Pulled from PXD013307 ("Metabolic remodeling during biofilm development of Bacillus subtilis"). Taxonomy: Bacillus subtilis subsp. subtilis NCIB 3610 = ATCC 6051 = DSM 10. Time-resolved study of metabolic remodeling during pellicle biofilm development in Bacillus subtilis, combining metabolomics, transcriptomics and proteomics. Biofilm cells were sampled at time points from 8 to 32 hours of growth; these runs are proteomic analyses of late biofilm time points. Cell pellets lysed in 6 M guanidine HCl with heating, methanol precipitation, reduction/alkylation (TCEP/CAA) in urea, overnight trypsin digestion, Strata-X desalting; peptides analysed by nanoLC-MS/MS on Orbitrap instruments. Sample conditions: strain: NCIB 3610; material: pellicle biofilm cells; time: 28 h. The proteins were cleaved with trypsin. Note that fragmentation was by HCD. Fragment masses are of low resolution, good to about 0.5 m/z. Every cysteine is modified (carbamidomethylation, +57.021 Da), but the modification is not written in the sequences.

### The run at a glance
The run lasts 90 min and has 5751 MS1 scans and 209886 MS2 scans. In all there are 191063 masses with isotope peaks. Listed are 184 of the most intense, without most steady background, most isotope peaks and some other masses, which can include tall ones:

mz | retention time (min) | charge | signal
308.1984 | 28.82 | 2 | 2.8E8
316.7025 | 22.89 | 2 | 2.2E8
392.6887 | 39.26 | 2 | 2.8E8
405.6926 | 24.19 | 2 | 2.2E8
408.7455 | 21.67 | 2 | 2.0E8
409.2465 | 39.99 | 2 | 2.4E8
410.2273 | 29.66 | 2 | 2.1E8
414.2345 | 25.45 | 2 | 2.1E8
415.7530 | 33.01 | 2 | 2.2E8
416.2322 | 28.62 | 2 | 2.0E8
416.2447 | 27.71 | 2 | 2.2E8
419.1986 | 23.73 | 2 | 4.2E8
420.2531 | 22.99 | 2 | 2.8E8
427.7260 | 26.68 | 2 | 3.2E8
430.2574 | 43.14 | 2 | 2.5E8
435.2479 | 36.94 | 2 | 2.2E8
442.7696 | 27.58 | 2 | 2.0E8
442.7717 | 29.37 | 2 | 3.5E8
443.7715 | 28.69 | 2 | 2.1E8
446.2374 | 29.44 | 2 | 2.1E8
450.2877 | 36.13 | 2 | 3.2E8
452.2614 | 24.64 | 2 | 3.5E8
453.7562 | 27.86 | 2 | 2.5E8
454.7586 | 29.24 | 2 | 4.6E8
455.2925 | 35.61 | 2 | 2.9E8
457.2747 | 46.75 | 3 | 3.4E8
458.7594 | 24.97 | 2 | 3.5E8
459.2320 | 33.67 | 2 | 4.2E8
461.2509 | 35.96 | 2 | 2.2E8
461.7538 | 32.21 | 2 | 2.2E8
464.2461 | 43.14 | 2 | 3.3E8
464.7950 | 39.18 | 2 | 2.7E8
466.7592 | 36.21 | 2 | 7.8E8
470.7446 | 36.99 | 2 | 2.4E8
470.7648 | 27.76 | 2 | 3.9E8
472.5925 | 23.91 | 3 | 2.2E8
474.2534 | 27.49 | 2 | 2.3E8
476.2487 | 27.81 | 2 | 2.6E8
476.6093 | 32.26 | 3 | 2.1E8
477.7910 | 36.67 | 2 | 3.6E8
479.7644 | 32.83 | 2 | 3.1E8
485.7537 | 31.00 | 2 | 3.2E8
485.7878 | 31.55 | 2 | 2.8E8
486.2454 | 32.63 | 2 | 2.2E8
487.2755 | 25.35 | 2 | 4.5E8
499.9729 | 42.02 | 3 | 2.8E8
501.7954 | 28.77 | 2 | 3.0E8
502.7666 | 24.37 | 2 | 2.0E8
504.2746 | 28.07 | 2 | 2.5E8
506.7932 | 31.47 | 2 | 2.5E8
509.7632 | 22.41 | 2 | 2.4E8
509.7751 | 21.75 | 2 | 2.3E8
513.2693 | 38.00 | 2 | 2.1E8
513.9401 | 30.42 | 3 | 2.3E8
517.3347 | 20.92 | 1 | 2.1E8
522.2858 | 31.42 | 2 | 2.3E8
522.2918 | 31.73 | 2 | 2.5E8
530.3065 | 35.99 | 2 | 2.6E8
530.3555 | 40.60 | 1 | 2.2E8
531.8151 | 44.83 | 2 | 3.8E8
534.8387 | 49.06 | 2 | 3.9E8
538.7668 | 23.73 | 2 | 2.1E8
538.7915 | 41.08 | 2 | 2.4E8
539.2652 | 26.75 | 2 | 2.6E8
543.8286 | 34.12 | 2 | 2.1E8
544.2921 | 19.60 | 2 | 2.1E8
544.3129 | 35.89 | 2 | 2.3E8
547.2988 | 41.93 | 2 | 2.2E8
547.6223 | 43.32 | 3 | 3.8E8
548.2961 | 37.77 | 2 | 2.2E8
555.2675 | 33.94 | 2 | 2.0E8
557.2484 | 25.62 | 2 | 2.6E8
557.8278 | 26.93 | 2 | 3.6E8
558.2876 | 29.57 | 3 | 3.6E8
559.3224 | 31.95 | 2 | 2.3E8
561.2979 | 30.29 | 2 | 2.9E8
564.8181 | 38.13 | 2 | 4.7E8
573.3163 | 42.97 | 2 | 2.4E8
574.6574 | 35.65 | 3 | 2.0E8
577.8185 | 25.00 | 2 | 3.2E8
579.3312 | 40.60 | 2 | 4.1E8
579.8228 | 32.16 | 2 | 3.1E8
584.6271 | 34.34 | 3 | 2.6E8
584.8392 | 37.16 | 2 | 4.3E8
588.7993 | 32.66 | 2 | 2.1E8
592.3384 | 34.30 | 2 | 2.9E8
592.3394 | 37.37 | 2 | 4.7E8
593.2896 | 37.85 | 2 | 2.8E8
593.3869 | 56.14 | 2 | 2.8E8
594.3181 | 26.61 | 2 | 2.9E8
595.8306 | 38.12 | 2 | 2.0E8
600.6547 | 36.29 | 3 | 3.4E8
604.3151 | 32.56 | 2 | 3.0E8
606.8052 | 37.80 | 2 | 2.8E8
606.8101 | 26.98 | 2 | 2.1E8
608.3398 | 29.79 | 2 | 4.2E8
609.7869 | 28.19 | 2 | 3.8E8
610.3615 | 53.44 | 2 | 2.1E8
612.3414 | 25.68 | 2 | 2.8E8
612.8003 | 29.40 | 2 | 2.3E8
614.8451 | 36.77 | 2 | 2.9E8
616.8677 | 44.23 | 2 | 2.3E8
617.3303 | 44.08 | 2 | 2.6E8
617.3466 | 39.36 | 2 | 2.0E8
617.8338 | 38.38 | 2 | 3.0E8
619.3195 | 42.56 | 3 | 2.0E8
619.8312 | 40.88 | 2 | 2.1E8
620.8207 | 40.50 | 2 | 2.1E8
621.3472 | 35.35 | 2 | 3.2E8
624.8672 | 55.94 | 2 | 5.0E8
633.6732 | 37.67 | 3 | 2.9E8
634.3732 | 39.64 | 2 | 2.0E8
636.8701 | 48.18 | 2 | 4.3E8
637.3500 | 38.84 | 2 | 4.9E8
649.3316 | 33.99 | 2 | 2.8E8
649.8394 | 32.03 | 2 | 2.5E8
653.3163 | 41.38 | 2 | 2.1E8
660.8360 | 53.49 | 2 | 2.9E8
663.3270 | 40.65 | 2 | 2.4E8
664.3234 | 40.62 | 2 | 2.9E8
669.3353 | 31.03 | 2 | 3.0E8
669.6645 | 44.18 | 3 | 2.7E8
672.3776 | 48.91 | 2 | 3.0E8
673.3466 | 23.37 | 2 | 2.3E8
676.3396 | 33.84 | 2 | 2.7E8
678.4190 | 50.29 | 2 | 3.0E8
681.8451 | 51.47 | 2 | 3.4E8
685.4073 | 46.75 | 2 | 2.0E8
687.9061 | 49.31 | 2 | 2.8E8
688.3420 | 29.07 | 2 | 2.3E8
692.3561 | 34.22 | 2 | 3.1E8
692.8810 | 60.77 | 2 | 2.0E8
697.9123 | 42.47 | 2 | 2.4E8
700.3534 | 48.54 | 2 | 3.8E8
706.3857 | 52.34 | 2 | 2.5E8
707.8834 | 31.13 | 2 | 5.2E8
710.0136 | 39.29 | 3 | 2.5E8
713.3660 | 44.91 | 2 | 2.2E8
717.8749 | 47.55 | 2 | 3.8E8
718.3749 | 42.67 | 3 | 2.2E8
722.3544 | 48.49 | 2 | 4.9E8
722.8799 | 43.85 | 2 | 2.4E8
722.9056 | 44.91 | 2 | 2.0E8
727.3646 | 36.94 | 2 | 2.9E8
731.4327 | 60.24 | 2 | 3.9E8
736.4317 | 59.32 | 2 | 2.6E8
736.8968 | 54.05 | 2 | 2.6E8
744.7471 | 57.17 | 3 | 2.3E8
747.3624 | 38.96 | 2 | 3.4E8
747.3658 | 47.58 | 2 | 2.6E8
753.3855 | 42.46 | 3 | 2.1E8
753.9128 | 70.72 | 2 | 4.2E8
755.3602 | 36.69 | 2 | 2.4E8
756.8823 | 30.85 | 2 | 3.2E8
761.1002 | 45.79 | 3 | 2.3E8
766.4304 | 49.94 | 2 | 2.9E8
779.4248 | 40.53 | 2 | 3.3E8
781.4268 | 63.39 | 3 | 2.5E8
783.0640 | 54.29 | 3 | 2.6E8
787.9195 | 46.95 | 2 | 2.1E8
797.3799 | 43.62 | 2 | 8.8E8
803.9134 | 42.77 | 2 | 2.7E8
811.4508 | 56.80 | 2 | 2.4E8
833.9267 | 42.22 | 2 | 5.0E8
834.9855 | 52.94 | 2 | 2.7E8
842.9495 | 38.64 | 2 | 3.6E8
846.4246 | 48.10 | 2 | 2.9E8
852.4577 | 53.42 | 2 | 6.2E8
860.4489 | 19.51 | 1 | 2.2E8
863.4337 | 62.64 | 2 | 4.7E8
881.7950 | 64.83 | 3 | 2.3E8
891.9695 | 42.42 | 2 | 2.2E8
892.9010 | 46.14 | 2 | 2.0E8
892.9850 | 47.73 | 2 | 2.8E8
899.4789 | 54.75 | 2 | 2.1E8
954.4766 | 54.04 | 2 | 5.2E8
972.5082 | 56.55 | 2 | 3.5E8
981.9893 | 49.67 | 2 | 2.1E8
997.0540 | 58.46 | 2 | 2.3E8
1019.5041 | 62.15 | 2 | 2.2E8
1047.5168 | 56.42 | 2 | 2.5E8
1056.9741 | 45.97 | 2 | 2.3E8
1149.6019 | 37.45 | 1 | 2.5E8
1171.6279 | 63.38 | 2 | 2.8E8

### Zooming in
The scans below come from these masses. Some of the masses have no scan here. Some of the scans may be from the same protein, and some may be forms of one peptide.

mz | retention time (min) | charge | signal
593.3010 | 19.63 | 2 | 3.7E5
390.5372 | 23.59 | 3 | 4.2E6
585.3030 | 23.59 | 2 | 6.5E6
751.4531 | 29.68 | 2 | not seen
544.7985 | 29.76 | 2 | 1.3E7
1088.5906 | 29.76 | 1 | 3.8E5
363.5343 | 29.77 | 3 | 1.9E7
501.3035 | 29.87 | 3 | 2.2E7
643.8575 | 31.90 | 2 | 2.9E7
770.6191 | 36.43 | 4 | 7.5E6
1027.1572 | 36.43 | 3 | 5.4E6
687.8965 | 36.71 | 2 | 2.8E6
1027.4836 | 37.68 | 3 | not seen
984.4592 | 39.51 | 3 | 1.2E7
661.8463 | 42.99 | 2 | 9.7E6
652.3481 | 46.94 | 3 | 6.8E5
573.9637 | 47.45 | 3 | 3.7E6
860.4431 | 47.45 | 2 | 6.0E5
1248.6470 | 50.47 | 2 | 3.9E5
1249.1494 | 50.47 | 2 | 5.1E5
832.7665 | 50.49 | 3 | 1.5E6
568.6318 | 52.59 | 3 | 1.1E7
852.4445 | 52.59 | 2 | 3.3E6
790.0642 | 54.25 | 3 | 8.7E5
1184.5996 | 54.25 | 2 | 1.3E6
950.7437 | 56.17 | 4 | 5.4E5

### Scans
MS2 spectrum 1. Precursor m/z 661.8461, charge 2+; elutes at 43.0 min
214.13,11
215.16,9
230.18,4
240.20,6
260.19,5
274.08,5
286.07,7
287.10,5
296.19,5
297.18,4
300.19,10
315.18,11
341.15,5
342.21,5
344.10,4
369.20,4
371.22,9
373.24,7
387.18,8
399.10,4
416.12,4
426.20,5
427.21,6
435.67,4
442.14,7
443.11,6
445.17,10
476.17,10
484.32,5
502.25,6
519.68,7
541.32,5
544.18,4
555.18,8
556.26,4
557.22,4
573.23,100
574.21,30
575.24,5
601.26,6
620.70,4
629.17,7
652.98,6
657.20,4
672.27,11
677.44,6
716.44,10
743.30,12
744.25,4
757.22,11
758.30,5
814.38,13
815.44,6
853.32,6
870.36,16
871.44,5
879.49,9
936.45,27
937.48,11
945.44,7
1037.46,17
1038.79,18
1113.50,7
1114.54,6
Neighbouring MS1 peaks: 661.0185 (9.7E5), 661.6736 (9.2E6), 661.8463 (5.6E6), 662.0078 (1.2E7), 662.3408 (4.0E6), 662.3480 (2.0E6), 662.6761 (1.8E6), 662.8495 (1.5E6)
Matches:
1. GDLTGYDVELIK (prob. 99%)
From: L-cystine-binding protein TcyK (tcyK, O34852)
Fragment annotation:
y8+: 936.45
y9+: 1037.46
y8+ isotope: 937.48
y6+: 716.44
y7+: 879.49
b4+: 387.18
b3+: 286.07
y3+: 373.24
y5+: 601.26
y4+: 502.25
y4-H2O+: 484.32
b5-H2O+: 426.20
y2+: 260.19
a5+: 416.12
b4-H2O+: 369.20

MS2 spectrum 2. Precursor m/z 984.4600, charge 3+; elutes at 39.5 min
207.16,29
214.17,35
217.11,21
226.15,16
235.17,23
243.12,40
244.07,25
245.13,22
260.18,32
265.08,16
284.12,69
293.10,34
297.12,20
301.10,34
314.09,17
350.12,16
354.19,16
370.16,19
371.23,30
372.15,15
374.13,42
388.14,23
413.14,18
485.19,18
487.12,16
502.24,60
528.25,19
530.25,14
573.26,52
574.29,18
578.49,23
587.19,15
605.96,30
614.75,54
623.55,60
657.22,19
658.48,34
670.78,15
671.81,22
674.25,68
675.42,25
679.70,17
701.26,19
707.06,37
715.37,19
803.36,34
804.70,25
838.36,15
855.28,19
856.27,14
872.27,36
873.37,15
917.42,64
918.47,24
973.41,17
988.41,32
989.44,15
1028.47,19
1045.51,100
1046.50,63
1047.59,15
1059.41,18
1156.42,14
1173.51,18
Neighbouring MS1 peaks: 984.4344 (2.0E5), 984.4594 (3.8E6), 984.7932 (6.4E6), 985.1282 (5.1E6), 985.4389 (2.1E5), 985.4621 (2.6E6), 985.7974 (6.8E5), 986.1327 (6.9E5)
Matches:
1. WNEDNGRPFEIAYEGQGANETANQLK (prob. 99%)
From: L-cystine-binding protein TcyK (tcyK, O34852)
Fragment annotation:
y10+: 1045.51
y6+: 674.25
y8+: 917.42
y10+ isotope: 1046.50
b10++: 623.55
y4+: 502.24
y5+: 573.26
b7+: 872.27
b2+: 301.10
y7+: 803.36
y9+: 988.41
y2+: 260.18
y6+ isotope: 675.42
y3+: 388.14
b12++: 715.37
y10-NH3+: 1028.47
y3-H2O+: 370.16
b7-NH3+: 855.28
y5+ isotope: 574.29
y4-NH3+ or b8++: 485.19
y11+: 1173.51
b3-NH3+: 413.14
b11++: 679.70
b17-H2O++: 973.41
y9+ isotope: 989.44
b7+ isotope: 873.37

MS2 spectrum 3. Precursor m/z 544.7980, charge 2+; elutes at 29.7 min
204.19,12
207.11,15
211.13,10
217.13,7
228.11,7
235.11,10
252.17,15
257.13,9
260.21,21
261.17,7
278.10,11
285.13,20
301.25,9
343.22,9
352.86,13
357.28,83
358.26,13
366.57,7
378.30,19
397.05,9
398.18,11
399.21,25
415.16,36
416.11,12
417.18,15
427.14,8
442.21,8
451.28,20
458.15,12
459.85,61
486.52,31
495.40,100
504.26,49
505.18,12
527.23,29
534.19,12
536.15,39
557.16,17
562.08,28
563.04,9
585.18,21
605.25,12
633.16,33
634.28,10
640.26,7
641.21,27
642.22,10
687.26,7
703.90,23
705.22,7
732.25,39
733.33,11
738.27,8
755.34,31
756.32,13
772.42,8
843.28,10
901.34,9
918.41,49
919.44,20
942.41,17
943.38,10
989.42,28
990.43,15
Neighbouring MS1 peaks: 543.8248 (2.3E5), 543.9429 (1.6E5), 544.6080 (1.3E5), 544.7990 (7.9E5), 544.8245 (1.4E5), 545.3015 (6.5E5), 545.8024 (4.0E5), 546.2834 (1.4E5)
Matches:
1. VAYNHFPLK (prob. 99%)
From: L-cystine-binding protein TcyK (tcyK, O34852)
Fragment annotation:
y8++: 495.40
y3+: 357.28
y7++: 459.85
y7+: 918.41
y4+: 504.26
b6+: 732.25
p-H2O++: 536.15
b7++: 415.16
y6+: 755.34
y8+: 989.42
y5+: 641.21
b5+: 585.18
y2+: 260.21
y7+ isotope: 919.44
y6++: 378.30
b8+: 942.41
y8+ isotope: 990.43
y3+ isotope: 358.26
y6+ isotope: 756.32
y4+ isotope: 505.18
b6+ isotope: 733.33
y5+ isotope: 642.22
b8+ isotope: 943.38
y7-NH3+: 901.34
y6-NH3+: 738.27
b6++: 366.57

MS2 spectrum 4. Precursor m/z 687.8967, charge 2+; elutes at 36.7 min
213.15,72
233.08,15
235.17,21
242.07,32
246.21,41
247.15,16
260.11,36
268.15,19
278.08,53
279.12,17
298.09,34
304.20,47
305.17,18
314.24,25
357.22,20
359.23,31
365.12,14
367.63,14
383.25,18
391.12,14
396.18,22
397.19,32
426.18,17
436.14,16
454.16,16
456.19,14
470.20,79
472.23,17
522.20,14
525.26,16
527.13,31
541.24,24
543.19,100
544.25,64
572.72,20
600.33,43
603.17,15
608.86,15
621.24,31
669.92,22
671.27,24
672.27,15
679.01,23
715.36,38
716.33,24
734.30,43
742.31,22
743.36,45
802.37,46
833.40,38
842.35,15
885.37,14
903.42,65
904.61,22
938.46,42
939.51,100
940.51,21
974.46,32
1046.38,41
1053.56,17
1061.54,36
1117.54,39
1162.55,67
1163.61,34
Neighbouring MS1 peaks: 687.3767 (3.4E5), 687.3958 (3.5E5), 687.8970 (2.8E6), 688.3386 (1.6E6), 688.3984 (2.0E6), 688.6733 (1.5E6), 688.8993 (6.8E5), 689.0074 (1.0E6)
Matches:
1. VITSATSN[+0.9840]GALVLK (prob. 95%)
From: L-cystine-binding protein TcyK (tcyK, O34852)
Fragment annotation:
y5+: 543.19
b2+: 213.15
y12+: 1162.55
y9+: 903.42
y8+: 802.37
y6+: 600.33
y7+: 715.36
y2+: 260.11
y11+: 1061.54
y12+ isotope: 1163.61
y2-H2O+: 242.07
y10+: 974.46
y3+: 359.23
b3+: 314.24
p-H2O++: 679.01
y9+ isotope: 904.61
b4-H2O+: 383.25
b5+ or y4+: 472.23
y5-H2O+: 525.26
b5-H2O+: 454.16
b10-H2O+: 885.37

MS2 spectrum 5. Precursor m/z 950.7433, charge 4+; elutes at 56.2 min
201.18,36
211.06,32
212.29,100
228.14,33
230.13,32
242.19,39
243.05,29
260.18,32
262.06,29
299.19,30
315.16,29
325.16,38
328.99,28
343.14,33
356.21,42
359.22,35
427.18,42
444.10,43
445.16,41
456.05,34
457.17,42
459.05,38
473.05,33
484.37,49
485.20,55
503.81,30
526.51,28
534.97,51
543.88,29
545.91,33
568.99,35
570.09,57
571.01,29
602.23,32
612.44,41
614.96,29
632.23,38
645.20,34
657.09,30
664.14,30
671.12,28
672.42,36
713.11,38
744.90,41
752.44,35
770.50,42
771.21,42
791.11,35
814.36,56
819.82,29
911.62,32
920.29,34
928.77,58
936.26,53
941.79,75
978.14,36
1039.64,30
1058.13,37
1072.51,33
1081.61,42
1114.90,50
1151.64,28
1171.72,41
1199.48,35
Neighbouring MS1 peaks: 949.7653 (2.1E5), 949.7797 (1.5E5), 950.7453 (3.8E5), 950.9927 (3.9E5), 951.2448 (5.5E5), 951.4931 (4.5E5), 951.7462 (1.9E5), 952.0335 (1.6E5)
Matches:
1. KVQTITVGTGTQFPNICFIDEKGDLTGYDVELIK (prob. 90%)
From: L-cystine-binding protein TcyK (tcyK, O34852)
Fragment annotation:
y8+: 936.26
y19++: 1114.90
b7+: 770.50
b3+: 356.21
b4+: 457.17
y20++: 1171.72
y18++: 1058.13
y17++: 978.14
b2+: 228.14
y2+: 260.18
b11++: 543.88
b6+: 671.12

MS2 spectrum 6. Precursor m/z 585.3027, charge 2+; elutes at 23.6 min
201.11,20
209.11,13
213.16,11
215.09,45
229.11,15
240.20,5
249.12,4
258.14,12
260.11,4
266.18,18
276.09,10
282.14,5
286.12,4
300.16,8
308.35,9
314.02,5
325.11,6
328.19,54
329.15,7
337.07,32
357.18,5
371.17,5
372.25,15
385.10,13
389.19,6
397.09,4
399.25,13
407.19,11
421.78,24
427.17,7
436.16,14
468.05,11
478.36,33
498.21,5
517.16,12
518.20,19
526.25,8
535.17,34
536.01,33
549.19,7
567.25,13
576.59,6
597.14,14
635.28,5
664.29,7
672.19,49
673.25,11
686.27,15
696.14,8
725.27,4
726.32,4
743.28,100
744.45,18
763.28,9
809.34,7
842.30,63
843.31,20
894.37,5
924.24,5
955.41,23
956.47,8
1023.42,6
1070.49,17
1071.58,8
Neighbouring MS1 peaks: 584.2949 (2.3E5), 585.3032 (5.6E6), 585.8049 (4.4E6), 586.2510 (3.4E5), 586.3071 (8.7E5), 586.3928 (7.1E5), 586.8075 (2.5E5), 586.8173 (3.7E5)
Matches:
1. VDIVAHQMEK (prob. 99%)
From: L-cystine-binding protein TcyK (tcyK, O34852)
Fragment annotation:
y6+: 743.28
y7+: 842.30
b3+: 328.19
y5+: 672.19
b2+: 215.09
y4+: 535.17
y8++: 478.36
y5++: 337.07
y7++: 421.78
y8+: 955.41
y7+ isotope: 843.31
y4-NH3+: 518.20
y6+ isotope: 744.45
y9+: 1070.49
y6++: 372.25
a4+: 399.25
y4-H2O+: 517.16
y2-H2O+: 258.14
y3+: 407.19
y5+ isotope: 673.25
y2+: 276.09
b7+: 763.28
a3+: 300.16
y8+ isotope: 956.47
y9+ isotope: 1071.58
b4+: 427.17
b9+: 1023.42
y3-H2O+: 389.19
b5+: 498.21
b8+: 894.37
b6+: 635.28
y6-NH3+: 726.32
y6-H2O+: 725.27

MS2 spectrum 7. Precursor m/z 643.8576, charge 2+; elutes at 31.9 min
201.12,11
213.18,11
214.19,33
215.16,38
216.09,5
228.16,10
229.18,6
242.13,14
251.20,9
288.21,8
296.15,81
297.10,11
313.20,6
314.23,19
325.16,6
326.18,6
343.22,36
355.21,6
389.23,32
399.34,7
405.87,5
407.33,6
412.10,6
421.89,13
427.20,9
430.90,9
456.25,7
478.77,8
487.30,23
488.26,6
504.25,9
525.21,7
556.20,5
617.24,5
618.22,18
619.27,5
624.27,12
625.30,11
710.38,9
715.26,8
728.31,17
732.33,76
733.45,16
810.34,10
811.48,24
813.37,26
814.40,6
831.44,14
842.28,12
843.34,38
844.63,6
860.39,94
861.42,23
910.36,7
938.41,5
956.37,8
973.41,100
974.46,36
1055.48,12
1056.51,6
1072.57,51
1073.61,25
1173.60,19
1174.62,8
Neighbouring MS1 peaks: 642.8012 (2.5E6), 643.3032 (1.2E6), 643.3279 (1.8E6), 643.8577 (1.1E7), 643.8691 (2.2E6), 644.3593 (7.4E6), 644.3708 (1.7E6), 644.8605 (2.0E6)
Matches:
1. ITVLQNNDTIR (prob. 99%)
From: L-cystine-binding protein TcyK (tcyK, O34852)
Fragment annotation:
y8+: 973.41
y7+: 860.39
b3-H2O+: 296.15
y6+: 732.33
y9+: 1072.57
y7-NH3+: 843.34
b2+: 215.16
y8+ isotope: 974.46
y3+: 389.23
y9+ isotope: 1073.61
y7+ isotope: 861.42
y8++ or y4-NH3+: 487.30
b3+: 314.23
y10+: 1173.60
y5+: 618.22
y6+ isotope: 733.45
y7-H2O++: 421.89
y9-NH3+: 1055.48
y4+: 504.25
y7++: 430.90
b4+: 427.20
y6-NH3+: 715.26
y8-NH3+: 956.37
y2+: 288.21
y10+ isotope: 1174.62
a4+: 399.34
y9-NH3+ isotope: 1056.51
y5+ isotope: 619.27

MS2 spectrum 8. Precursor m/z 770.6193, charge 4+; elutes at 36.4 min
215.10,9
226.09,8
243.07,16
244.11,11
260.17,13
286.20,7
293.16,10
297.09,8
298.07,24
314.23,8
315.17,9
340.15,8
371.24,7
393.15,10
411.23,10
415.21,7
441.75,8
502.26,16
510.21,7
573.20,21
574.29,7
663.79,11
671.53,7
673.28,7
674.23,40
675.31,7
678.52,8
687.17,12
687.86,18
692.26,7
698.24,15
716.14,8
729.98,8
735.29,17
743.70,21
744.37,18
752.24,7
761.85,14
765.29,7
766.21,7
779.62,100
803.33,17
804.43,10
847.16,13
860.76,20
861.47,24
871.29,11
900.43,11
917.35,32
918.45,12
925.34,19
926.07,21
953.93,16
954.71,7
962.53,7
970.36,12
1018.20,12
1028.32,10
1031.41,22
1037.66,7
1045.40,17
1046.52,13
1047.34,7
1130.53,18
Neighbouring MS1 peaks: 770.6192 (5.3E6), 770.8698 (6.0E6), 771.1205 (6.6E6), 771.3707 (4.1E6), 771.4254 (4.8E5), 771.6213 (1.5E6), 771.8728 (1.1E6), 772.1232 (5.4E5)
Relative to scan 2, this peptide measures about 128.09 Da heavier. Recurring here: scan 2's y2+, y4+, y5+, y6+, y7+, y8+ and y10+. Shifted by that mass, divided by the ion's charge: that scan's b10++ to 687.17 (b11++ here), b11++ to 743.70 (b12++ here), b12++ to 779.62 (b13++ here).
Matches:
1. KWNEDNGRPFEIAYEGQGANETANQLK (prob. 99%)
From: L-cystine-binding protein TcyK (tcyK, O34852)
Fragment annotation:
b13++: 779.62
y6+: 674.23
y8+: 917.35
b2-NH3+: 298.07
y19-H2O++: 1031.41
y5+: 573.20
b12++: 743.70
b14++: 860.76
b15++: 925.34
y10+: 1045.40
y7+: 803.33
b16++: 953.93
y2-NH3+: 243.07
y4+: 502.26
y14++: 761.85
y2+: 260.17
y9-H2O+: 970.36
b11++: 687.17
b17++: 1018.20
y7+ isotope: 804.43
b2+: 315.17
b3++: 215.10
b2-H2O+: 297.09
y6+ isotope: 675.31
p-H2O++++: 766.21
y5+ isotope: 574.29
b5+: 673.28

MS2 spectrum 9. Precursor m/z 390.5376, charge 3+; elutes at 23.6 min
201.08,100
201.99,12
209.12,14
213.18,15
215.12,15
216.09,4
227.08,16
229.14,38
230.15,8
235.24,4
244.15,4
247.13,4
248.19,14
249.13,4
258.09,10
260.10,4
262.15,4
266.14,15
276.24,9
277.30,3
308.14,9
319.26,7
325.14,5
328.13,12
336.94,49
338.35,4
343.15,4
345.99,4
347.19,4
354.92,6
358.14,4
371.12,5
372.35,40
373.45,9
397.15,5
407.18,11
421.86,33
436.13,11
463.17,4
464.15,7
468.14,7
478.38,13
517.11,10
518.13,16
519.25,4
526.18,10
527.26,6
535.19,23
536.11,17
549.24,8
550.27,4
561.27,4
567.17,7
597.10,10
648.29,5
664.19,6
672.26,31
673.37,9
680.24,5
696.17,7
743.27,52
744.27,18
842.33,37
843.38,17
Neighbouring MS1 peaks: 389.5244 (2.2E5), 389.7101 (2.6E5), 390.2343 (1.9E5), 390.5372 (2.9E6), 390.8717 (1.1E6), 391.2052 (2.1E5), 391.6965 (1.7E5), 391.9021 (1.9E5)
The same neutral mass as scan 6, in a different charge state and at about the same time. Shared peaks include that scan's y4+, y5+, y5++, y6+, y6++, y7+, y7++ and y8++.
Matches:
1. VDIVAHQMEK (prob. 99%)
From: L-cystine-binding protein TcyK (tcyK, O34852)
Fragment annotation:
y6+: 743.27
y5++: 336.94
y6++: 372.35
y7+: 842.33
y7++: 421.86
y5+: 672.26
y4+: 535.19
y6+ isotope: 744.27
y7+ isotope: 843.38
y4-NH3+: 518.13
b2+: 215.12
y8++: 478.38
b3+: 328.13
y3+: 407.18
y2-H2O+: 258.09
y4-H2O+: 517.11
y2+: 276.24
y5+ isotope: 673.37
y4-NH3+ isotope: 519.25

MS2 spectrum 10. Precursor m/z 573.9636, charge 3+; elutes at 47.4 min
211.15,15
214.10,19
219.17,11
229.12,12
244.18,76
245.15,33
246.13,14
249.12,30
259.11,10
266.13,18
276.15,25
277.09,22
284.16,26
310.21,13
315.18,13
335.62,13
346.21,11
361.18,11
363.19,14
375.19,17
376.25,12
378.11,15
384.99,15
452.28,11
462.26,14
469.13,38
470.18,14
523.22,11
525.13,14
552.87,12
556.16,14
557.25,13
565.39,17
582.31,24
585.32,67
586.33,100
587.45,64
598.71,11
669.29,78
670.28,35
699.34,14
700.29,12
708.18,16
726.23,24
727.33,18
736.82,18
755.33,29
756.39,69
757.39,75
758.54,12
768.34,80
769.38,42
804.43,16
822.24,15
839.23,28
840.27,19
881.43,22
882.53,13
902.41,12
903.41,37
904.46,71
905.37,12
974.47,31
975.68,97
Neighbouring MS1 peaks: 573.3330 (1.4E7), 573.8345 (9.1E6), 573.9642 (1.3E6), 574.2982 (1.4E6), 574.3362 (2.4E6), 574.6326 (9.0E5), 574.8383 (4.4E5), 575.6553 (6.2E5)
Matches:
1. TM[+15.9949]EFSNLLVSLGQHK (prob. 99%)
From: L-cystine-binding protein TcyK (tcyK, O34852)
Fragment annotation:
y7+: 768.34
y6+: 669.29
y7+ isotope: 769.38
y4+: 469.13
y6+ isotope: 670.28
b2+: 249.12
b7+: 839.23
y2+: 284.16
b6+: 726.23
y5+: 582.31
y8+: 881.43
b7+ isotope: 840.27
y13++: 736.82
y2-H2O+: 266.13
b6-H2O+: 708.18
y7++: 384.99
b3+: 378.11
b4+: 525.13
y4+ isotope: 470.18
y8+ isotope: 882.53

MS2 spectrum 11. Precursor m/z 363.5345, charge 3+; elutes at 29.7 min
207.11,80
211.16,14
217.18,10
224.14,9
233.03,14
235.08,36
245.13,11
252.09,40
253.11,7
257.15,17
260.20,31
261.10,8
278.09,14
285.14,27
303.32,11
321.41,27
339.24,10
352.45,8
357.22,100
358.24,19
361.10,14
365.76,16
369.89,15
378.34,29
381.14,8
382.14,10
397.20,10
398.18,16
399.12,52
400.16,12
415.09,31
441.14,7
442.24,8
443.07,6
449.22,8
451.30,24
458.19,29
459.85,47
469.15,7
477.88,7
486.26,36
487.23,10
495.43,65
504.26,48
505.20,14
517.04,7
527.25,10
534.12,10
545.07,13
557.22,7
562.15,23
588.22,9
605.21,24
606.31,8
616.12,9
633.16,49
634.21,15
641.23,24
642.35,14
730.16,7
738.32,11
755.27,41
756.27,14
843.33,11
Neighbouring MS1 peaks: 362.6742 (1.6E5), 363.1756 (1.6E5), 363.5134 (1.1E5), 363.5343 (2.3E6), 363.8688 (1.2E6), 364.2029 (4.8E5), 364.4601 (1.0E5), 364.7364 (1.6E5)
The same neutral mass as scan 3, in a different charge state and at about the same time. Shared peaks include that scan's y2+, y3+, y4+, y5+, y6+, y6++, y7++ and y8++.
Matches:
1. VAYNHFPLK (prob. 99%)
From: L-cystine-binding protein TcyK (tcyK, O34852)
Fragment annotation:
y3+: 357.22
y8++: 495.43
y4+: 504.26
y7++: 459.85
y6+: 755.27
y2+: 260.20
b7++: 415.09
y6++: 378.34
y5++: 321.41
y5+: 641.23
y3+ isotope: 358.24
y4+ isotope: 505.20
y6+ isotope: 756.27
y3-H2O+: 339.24

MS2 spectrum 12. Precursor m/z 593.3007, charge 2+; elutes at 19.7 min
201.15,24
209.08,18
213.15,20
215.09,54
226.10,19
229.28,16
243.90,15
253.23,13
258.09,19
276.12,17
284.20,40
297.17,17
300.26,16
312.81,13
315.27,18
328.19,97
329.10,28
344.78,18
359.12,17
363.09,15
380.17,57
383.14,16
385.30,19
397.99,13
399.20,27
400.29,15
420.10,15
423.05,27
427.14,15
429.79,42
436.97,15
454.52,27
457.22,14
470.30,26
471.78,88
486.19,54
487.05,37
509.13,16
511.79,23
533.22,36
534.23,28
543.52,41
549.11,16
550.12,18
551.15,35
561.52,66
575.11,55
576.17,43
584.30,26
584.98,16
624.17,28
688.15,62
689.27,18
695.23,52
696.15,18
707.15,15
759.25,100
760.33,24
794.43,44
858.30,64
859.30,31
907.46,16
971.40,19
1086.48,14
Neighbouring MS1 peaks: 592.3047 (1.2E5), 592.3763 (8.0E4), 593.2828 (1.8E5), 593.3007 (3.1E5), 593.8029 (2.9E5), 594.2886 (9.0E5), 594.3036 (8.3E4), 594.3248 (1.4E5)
Relative to scan 9, this peptide measures about 16.00 Da heavier. Recurring here: scan 9's b2+, b3+ and y2+. Moved by the same mass, divided by the ion's charge: scan 9's y3+ to 423.05, y4+ to 551.15, y5+ to 688.15, y5++ to 344.78, y6+ to 759.25.
Matches:
1. VDIVAHQM[+15.9949]EK (prob. 99%)
From: L-cystine-binding protein TcyK (tcyK, O34852)
Fragment annotation:
y6+: 759.25
b3+: 328.19
y7+: 858.30
y5+: 688.15
y6++: 380.17
y8++: 486.19
b2+: 215.09
y7++: 429.79
y4+: 551.15
y7+ isotope: 859.30
y3+: 423.05
a4+: 399.20
p-H2O++: 584.30
y6+ isotope: 760.33
y2-H2O+: 258.09
y8+: 971.40
y5++: 344.78
y5+ isotope: 689.27
y2+: 276.12
b4+: 427.14
y9+: 1086.48

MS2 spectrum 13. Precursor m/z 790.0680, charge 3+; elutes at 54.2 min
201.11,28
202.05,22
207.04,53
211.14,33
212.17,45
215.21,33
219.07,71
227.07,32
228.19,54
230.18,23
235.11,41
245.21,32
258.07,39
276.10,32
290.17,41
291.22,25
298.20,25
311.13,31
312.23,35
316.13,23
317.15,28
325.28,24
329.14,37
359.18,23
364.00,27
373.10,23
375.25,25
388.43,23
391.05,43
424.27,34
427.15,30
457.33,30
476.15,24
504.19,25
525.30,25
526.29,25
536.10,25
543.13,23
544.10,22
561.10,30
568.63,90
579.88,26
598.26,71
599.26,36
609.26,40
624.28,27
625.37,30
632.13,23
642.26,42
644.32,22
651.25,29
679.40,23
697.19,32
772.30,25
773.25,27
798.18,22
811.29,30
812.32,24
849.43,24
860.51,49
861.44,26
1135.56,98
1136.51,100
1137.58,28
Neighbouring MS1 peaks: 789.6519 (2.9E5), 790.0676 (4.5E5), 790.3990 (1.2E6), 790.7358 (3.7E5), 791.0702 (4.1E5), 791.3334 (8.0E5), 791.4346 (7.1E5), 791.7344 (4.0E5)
Matches:
1. VQTITVGTGTQFPNICFIDEK (prob. 99%)
From: L-cystine-binding protein TcyK (tcyK, O34852)
Fragment annotation:
y9+: 1135.56
b2+: 228.19
y3+: 391.05
b6+ or y10++: 642.26
b3+: 329.14
y2+: 276.10
y6+: 811.29
y5+: 651.25
b6-H2O+: 624.28
b5-NH3+: 526.29
y4+: 504.19
b5-H2O+: 525.30
y3-H2O+: 373.10
b5+: 543.13

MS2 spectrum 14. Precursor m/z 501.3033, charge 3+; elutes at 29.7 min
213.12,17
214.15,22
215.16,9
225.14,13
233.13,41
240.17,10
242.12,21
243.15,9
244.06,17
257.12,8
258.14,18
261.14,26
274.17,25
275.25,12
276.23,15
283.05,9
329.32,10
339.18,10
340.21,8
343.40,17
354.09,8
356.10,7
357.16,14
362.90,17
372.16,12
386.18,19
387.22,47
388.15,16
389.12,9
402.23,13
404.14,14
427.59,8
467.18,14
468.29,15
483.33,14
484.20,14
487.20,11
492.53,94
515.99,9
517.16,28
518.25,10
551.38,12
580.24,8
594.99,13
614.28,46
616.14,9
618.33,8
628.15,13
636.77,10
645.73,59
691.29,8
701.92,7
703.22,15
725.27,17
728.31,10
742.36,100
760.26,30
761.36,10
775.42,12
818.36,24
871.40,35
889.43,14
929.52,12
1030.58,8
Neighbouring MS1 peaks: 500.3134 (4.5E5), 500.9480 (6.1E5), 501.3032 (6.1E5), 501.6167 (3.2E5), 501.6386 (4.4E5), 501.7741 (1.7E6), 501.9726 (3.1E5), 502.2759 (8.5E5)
Compared with scan 4, this peptide measures about 127.11 Da heavier. Shared peaks include scan 4's b2+. Shifted by that mass: that scan's y8+ to 929.52 (y9+ here), y9+ to 1030.58 (y10+ here).
Matches:
1. VITSATSNGALVLKK (prob. 99%)
From: L-cystine-binding protein TcyK (tcyK, O34852)
Fragment annotation:
y13++: 645.73
b13++: 614.28
y2-NH3+: 258.14
b2+: 213.12
y12++: 594.99
y9+: 929.52
y11++: 551.38
y4+: 487.20
y7+: 728.31
y10++: 515.99
y10+: 1030.58
y14++: 701.92

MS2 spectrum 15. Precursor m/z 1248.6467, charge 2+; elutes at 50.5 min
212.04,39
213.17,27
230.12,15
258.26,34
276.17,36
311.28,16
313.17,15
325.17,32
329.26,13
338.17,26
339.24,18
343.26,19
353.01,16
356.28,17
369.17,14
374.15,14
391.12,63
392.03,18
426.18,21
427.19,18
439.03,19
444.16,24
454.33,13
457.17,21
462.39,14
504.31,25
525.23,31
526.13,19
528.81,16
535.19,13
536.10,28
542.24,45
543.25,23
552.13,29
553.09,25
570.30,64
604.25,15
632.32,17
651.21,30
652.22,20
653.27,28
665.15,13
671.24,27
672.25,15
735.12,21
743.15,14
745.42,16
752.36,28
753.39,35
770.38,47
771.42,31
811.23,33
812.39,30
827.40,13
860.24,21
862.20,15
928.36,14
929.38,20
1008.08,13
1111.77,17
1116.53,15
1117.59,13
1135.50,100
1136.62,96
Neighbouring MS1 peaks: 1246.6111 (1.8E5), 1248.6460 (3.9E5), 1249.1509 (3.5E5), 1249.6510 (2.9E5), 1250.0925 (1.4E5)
Compared with scan 13, the neutral mass is about 128.10 Da heavier. Recurring here: that scan's y2+, y3+, y4+, y5+, y6+ and y9+. Moved by the same mass: scan 13's b2+ to 356.28 (b3+ here), b3+ to 457.17 (b4+ here), b5+ to 671.24 (b6+ here).
Matches:
1. KVQTITVGTGTQFPNICFIDEK (prob. 99%)
From: L-cystine-binding protein TcyK (tcyK, O34852)
Fragment annotation:
y9+: 1135.50
b5+: 570.30
y3+: 391.12
b7+: 770.38
a5+: 542.24
y2+: 276.17
b7-NH3+: 753.39
y6+: 811.23
y5+: 651.21
b7-H2O+: 752.36
b6-H2O+: 653.27
b6+: 671.24
b3-H2O+: 338.17
y4+: 504.31
b4+: 457.17
y3+ isotope: 392.03
b3+: 356.28
b6+ isotope: 672.25
y3-NH3+: 374.15
b9+: 928.36
b8+: 827.40

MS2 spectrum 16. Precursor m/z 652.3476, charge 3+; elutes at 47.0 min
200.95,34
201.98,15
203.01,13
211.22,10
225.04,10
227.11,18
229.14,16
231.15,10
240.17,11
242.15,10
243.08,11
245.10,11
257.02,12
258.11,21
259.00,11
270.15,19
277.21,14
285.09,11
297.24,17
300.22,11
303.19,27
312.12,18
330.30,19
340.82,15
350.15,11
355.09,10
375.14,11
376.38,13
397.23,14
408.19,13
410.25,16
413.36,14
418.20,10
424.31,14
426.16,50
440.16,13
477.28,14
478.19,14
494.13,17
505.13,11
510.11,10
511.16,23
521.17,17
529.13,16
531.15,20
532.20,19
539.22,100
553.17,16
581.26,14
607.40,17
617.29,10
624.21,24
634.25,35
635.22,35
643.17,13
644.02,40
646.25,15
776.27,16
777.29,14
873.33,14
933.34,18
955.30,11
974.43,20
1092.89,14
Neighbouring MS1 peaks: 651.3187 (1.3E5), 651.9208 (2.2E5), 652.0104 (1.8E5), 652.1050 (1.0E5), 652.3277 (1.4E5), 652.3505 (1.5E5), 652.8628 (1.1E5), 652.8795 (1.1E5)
Matches:
1. TVGHVLSNAKVYFMFNK (prob. 95%)
From: a variant or close relative of L-cystine-binding protein TcyK (tcyK, O34852)
Fragment annotation:
y4+: 539.22
b2+: 200.95
b3+: 258.11
y4-H2O+ or y13+++: 521.17
b5+: 494.13
b6+: 607.40
y3+: 408.19
b9++: 440.16
y2-H2O+: 243.08
b3-H2O+: 240.17

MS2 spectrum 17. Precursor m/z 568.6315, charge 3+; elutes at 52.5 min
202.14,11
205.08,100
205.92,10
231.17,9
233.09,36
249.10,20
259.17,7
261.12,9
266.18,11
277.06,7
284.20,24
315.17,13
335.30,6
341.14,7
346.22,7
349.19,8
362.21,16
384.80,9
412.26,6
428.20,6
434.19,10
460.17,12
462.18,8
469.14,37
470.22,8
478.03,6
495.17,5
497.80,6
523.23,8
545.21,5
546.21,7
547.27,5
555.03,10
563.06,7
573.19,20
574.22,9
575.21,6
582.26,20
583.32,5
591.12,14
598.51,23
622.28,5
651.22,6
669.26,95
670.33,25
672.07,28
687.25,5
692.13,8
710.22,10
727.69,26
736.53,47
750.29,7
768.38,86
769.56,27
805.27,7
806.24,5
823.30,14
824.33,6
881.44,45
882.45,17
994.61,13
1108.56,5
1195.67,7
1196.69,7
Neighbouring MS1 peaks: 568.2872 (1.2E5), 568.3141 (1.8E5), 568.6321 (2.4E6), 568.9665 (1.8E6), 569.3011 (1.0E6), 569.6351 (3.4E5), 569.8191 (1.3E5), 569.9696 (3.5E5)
Relative to scan 10, this peptide measures about 16.00 Da lighter. The peaks in common include that scan's y2+, y4+, y5+, y6+, y7+, y7++, y8+ and y13++. Moved by the same mass: that scan's b2+ to 233.09, b3+ to 362.21, b6+ to 710.22, b7+ to 823.30.
Matches:
1. TMEFSNLLVSLGQHK (prob. 99%)
From: L-cystine-binding protein TcyK (tcyK, O34852)
Fragment annotation:
a2+: 205.08
y6+: 669.26
y7+: 768.38
y13++: 736.53
y8+: 881.44
y4+: 469.14
b2+: 233.09
y12++: 672.07
y7+ isotope: 769.56
y6+ isotope: 670.33
y2+: 284.20
y11++: 598.51
y5+: 582.26
y8+ isotope: 882.45
b3+: 362.21
b7+: 823.30
y9+: 994.61
y2-H2O+: 266.18
y10++: 555.03
b6+: 710.22
y7++: 384.80
y4+ isotope: 470.22
b6-H2O+: 692.13
y11+: 1195.67
b7-H2O+: 805.27
y9++: 497.80
y6++: 335.30
y6-H2O+: 651.22
b7+ isotope: 824.33
y10+: 1108.56
y5+ isotope: 583.32

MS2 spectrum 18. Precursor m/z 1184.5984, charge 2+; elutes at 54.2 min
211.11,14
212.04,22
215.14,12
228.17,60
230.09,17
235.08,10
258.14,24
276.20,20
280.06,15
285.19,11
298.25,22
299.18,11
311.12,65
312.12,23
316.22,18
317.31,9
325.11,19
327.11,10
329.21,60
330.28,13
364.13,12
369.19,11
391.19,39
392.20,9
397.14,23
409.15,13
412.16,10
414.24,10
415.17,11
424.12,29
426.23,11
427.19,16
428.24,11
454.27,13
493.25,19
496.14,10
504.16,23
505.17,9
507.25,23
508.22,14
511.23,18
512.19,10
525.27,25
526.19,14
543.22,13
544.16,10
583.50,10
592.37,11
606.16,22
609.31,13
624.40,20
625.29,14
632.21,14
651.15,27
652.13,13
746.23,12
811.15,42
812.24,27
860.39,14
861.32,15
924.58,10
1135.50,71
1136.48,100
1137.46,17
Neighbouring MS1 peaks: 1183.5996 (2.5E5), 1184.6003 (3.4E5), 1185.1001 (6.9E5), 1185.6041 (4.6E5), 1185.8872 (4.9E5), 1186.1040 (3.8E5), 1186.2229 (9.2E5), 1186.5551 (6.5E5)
Same neutral mass as scan 13, at another charge and at about the same time. The peaks in common include that scan's b3+, b5+, y2+, y3+, y4+, y5+, y6+ and y9+.
Matches:
1. VQTITVGTGTQFPNICFIDEK (prob. 99%)
From: L-cystine-binding protein TcyK (tcyK, O34852)
Fragment annotation:
y9+: 1135.50
b3-H2O+: 311.12
b3+: 329.21
b2+: 228.17
y6+: 811.15
y3+: 391.19
b4-H2O+: 424.12
y6+ isotope: 812.24
y5+: 651.15
b5-H2O+: 525.27
y2-H2O+: 258.14
y4+: 504.16
y2+: 276.20
b6-H2O+: 624.40
b2-NH3+: 211.11
y5+ isotope: 652.13
b5+: 543.22
a4+: 414.24
y7+: 924.58
y3+ isotope: 392.20
y4+ isotope: 505.17

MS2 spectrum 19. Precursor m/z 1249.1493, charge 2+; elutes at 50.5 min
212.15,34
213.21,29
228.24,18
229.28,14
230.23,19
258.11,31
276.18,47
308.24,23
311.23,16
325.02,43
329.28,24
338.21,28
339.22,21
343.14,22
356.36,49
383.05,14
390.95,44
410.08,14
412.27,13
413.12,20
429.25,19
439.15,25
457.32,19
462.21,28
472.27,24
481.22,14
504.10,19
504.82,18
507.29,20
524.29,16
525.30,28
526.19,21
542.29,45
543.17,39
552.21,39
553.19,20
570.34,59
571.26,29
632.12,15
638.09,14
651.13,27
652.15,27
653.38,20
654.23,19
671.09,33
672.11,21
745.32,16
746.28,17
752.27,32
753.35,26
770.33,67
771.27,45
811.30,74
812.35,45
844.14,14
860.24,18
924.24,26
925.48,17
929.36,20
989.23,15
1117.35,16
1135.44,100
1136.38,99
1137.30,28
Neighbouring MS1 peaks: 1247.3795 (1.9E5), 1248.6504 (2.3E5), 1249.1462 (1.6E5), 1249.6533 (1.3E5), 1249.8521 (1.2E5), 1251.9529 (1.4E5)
Matches:
1. KVQTITVGTGTQFPNICFIDEK picked at isotope +1 (prob. 98%)
From: L-cystine-binding protein TcyK (tcyK, O34852)
Fragment annotation:
y9+: 1135.44
y6+: 811.30
b7+: 770.33
b5+: 570.34
b3+: 356.36
y2+: 276.18
a5+: 542.29
y6+ isotope: 812.35
y3+: 390.95
b5-H2O+: 552.21
b6+: 671.09
b7-H2O+: 752.27
b5+ isotope: 571.26
b3-H2O+: 338.21
y5+: 651.13
y7+: 924.24
b4-H2O+: 439.15
a4+: 429.25
b4+: 457.32
y4+: 504.10
b2+: 228.24

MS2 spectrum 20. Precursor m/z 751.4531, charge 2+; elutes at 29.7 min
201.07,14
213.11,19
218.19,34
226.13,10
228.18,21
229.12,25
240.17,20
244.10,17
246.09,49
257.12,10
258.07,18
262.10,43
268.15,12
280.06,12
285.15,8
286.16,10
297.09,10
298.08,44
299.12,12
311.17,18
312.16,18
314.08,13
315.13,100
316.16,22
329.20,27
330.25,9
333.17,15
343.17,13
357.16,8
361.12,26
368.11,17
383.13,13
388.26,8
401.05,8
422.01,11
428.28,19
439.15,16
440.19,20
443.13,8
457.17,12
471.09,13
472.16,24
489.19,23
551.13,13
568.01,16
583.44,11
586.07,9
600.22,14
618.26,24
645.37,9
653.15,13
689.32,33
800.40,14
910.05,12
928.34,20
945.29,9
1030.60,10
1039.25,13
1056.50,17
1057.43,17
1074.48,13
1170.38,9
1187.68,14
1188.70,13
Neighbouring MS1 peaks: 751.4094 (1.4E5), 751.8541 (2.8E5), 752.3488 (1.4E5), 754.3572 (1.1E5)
The same neutral mass as scan 14, in a different charge state and at about the same time. The peaks in common include that scan's b2+, y10+ and y13++.
Matches:
1. VITSATSNGALVLKK (prob. 90%)
From: L-cystine-binding protein TcyK (tcyK, O34852)
Fragment annotation:
b5+: 472.16
b2+: 213.11
b3+: 314.08
b4-H2O+: 383.13
y8++: 422.01
y5-NH3+: 583.44
y2-H2O+: 257.12
y10+: 1030.60
a3+: 286.16
y13++: 645.37
b4+: 401.05
y3+: 388.26

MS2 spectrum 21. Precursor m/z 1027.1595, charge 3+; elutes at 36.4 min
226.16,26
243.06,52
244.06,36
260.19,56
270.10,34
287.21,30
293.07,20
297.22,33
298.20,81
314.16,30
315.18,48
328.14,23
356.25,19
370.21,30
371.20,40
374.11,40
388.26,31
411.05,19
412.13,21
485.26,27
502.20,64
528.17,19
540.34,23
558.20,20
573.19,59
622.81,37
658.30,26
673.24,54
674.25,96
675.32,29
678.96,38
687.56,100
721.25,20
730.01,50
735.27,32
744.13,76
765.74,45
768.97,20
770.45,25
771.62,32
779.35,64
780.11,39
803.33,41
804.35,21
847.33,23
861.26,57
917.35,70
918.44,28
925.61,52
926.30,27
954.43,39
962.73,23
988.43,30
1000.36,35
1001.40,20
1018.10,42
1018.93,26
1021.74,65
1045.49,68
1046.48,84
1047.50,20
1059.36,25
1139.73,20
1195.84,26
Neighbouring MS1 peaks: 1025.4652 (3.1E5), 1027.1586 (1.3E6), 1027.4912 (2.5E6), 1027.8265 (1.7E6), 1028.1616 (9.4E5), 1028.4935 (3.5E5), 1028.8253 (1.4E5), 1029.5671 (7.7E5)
The same neutral mass as scan 8, at another charge and at about the same time. Shared peaks include scan 8's b17++, y2+, y4+, y5+, y6+, y7+, y8+ and y10+.
Matches:
1. KWNEDNGRPFEIAYEGQGANETANQLK (prob. 99%)
From: L-cystine-binding protein TcyK (tcyK, O34852)
Fragment annotation:
y6+: 674.25
b18++: 1046.48
y8+: 917.35
y10+: 1045.49
b13++: 779.35
y4+: 502.20
y5+: 573.19
b14++: 861.26
y2+: 260.19
b5+: 673.24
b15++: 925.61
b2+: 315.18
b17++: 1018.10
y7+: 803.33
b16++: 954.43
b10++: 622.81
b8+: 1000.36
y3+: 388.26
y9+: 988.43
y5++ or a2+: 287.21
y3-H2O+: 370.21
y6+ isotope: 675.32
y4-NH3+: 485.26
b13-H2O++: 770.45
y7+ isotope: 804.35
b3-NH3+: 412.13
b8+ isotope: 1001.40
b4+: 558.20
b3-H2O+: 411.05

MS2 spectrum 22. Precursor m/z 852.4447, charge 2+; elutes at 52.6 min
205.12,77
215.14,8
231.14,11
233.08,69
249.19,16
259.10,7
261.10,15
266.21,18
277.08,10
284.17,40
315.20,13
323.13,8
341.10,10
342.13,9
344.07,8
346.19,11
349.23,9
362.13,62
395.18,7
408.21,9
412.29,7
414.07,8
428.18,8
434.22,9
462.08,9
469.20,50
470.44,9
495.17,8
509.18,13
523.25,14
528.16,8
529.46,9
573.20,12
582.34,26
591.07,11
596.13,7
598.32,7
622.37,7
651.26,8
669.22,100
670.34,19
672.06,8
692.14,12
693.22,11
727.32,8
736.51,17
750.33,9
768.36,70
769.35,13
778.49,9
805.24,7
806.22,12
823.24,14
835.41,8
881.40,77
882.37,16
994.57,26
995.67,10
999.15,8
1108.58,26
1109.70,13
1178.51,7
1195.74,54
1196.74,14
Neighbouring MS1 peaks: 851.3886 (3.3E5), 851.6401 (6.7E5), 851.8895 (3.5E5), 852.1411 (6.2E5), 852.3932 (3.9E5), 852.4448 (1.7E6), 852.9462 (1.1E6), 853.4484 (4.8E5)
The same neutral mass as scan 17, at another charge and at about the same time. Recurring here: that scan's y7+, y8+, y9+, y10+, y11+, y11++, y12++ and y13++.
Matches:
1. TMEFSNLLVSLGQHK (prob. 99%)
From: L-cystine-binding protein TcyK (tcyK, O34852)
Fragment annotation:
y6+: 669.22
y8+: 881.40
a2+: 205.12
y7+: 768.36
b2+: 233.08
b3+: 362.13
y11+: 1195.74
y4+: 469.20
y2+: 284.17
y10+: 1108.58
y9+: 994.57
y5+: 582.34
y6+ isotope: 670.34
y2-H2O+: 266.21
y13++: 736.51
y8+ isotope: 882.37
y11+ isotope: 1196.74
b7+: 823.24
b4+: 509.18
y10+ isotope: 1109.70
y7+ isotope: 769.35
b7-NH3+: 806.22
b6-H2O+: 692.14
y9+ isotope: 995.67
b3-H2O+: 344.07
y12++: 672.06
b2-H2O+: 215.14
y13-H2O++: 727.32
y3+: 412.29
y3-NH3+: 395.18
b5+: 596.13
y11++: 598.32
y11-NH3+: 1178.51
b7-H2O+: 805.24

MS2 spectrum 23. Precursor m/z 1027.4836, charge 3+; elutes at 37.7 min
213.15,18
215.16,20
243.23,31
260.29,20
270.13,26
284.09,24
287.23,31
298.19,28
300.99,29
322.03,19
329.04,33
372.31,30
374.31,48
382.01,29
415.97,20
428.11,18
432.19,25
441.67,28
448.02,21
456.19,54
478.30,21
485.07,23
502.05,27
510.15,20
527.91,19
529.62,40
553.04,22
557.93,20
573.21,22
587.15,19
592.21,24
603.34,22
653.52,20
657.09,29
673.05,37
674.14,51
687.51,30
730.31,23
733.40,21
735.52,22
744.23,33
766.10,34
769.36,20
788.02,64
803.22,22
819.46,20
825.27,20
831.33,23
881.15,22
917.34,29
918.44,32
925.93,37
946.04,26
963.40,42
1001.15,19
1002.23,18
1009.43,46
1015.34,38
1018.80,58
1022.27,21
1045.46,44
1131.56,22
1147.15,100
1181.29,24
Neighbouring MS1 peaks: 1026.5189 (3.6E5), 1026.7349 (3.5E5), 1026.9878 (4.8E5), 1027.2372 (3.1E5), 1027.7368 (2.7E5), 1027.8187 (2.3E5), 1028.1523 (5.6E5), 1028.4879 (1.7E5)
Against scan 21, this peptide measures about 0.97 Da heavier. Recurring here: scan 21's b5+, b15++, y4+, y5+, y6+, y7+, y8+ and y10+.
Matches:
1. KWNEDN[+0.9840]GRPFEIAYEGQGANETANQLK (prob. 98%)
From: L-cystine-binding protein TcyK (tcyK, O34852)
Fragment annotation:
y21++: 1147.15
b6+: 788.02
b17++: 1018.80
y6+: 674.14
b17-H2O++: 1009.43
y10+: 1045.46
b5+: 673.05
b15++: 925.93
b12++: 744.23
y17++: 918.44
y5++ or a2+: 287.23
b11++: 687.51
y8+: 917.34
y6-NH3+: 657.09
y4+: 502.05
y4-NH3+: 485.07
y7+: 803.22
y5+: 573.21
b3++: 215.16
b4+: 557.93
y11++: 587.15
b8+: 1001.15

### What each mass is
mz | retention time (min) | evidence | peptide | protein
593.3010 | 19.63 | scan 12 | VDIVAHQM[+15.9949]EK | tcyK
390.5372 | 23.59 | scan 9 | VDIVAHQMEK | tcyK
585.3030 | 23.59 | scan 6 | VDIVAHQMEK | tcyK
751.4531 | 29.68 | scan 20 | VITSATSNGALVLKK | tcyK
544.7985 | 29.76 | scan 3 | VAYNHFPLK | tcyK
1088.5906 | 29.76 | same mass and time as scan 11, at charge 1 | VAYNHFPLK | tcyK
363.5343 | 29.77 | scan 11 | VAYNHFPLK | tcyK
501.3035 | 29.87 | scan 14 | VITSATSNGALVLKK | tcyK
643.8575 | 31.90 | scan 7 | ITVLQNNDTIR | tcyK
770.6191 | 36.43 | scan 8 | KWNEDNGRPFEIAYEGQGANETANQLK | tcyK
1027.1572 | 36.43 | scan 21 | KWNEDNGRPFEIAYEGQGANETANQLK | tcyK
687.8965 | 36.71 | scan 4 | VITSATSN[+0.9840]GALVLK | tcyK
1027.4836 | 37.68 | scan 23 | KWNEDN[+0.9840]GRPFEIAYEGQGANETANQLK | tcyK
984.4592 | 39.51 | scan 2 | WNEDNGRPFEIAYEGQGANETANQLK | tcyK
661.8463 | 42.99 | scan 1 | GDLTGYDVELIK | tcyK
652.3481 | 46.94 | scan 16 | TVGHVLSNAKVYFMFNK | a variant or close relative of tcyK
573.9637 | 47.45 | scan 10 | TM[+15.9949]EFSNLLVSLGQHK | tcyK
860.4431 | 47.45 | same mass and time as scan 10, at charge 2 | TM[+15.9949]EFSNLLVSLGQHK | tcyK
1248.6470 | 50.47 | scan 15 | KVQTITVGTGTQFPNICFIDEK | tcyK
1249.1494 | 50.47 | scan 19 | KVQTITVGTGTQFPNICFIDEK picked at isotope +1 | tcyK
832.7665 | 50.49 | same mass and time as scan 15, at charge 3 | KVQTITVGTGTQFPNICFIDEK | tcyK
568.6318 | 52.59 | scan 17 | TMEFSNLLVSLGQHK | tcyK
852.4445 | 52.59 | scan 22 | TMEFSNLLVSLGQHK | tcyK
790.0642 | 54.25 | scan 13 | VQTITVGTGTQFPNICFIDEK | tcyK
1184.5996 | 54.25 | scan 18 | VQTITVGTGTQFPNICFIDEK | tcyK
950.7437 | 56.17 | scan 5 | KVQTITVGTGTQFPNICFIDEKGDLTGYDVELIK | tcyK

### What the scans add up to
- Scans 1, 2, 3, 4, 5, 6, 7, 8, 9, 10, 11, 12, 13, 14, 15, 16, 17, 18, 19, 20, 21, 22 and 23: 13 peptides of L-cystine-binding protein TcyK (tcyK, O34852) or of its close relatives.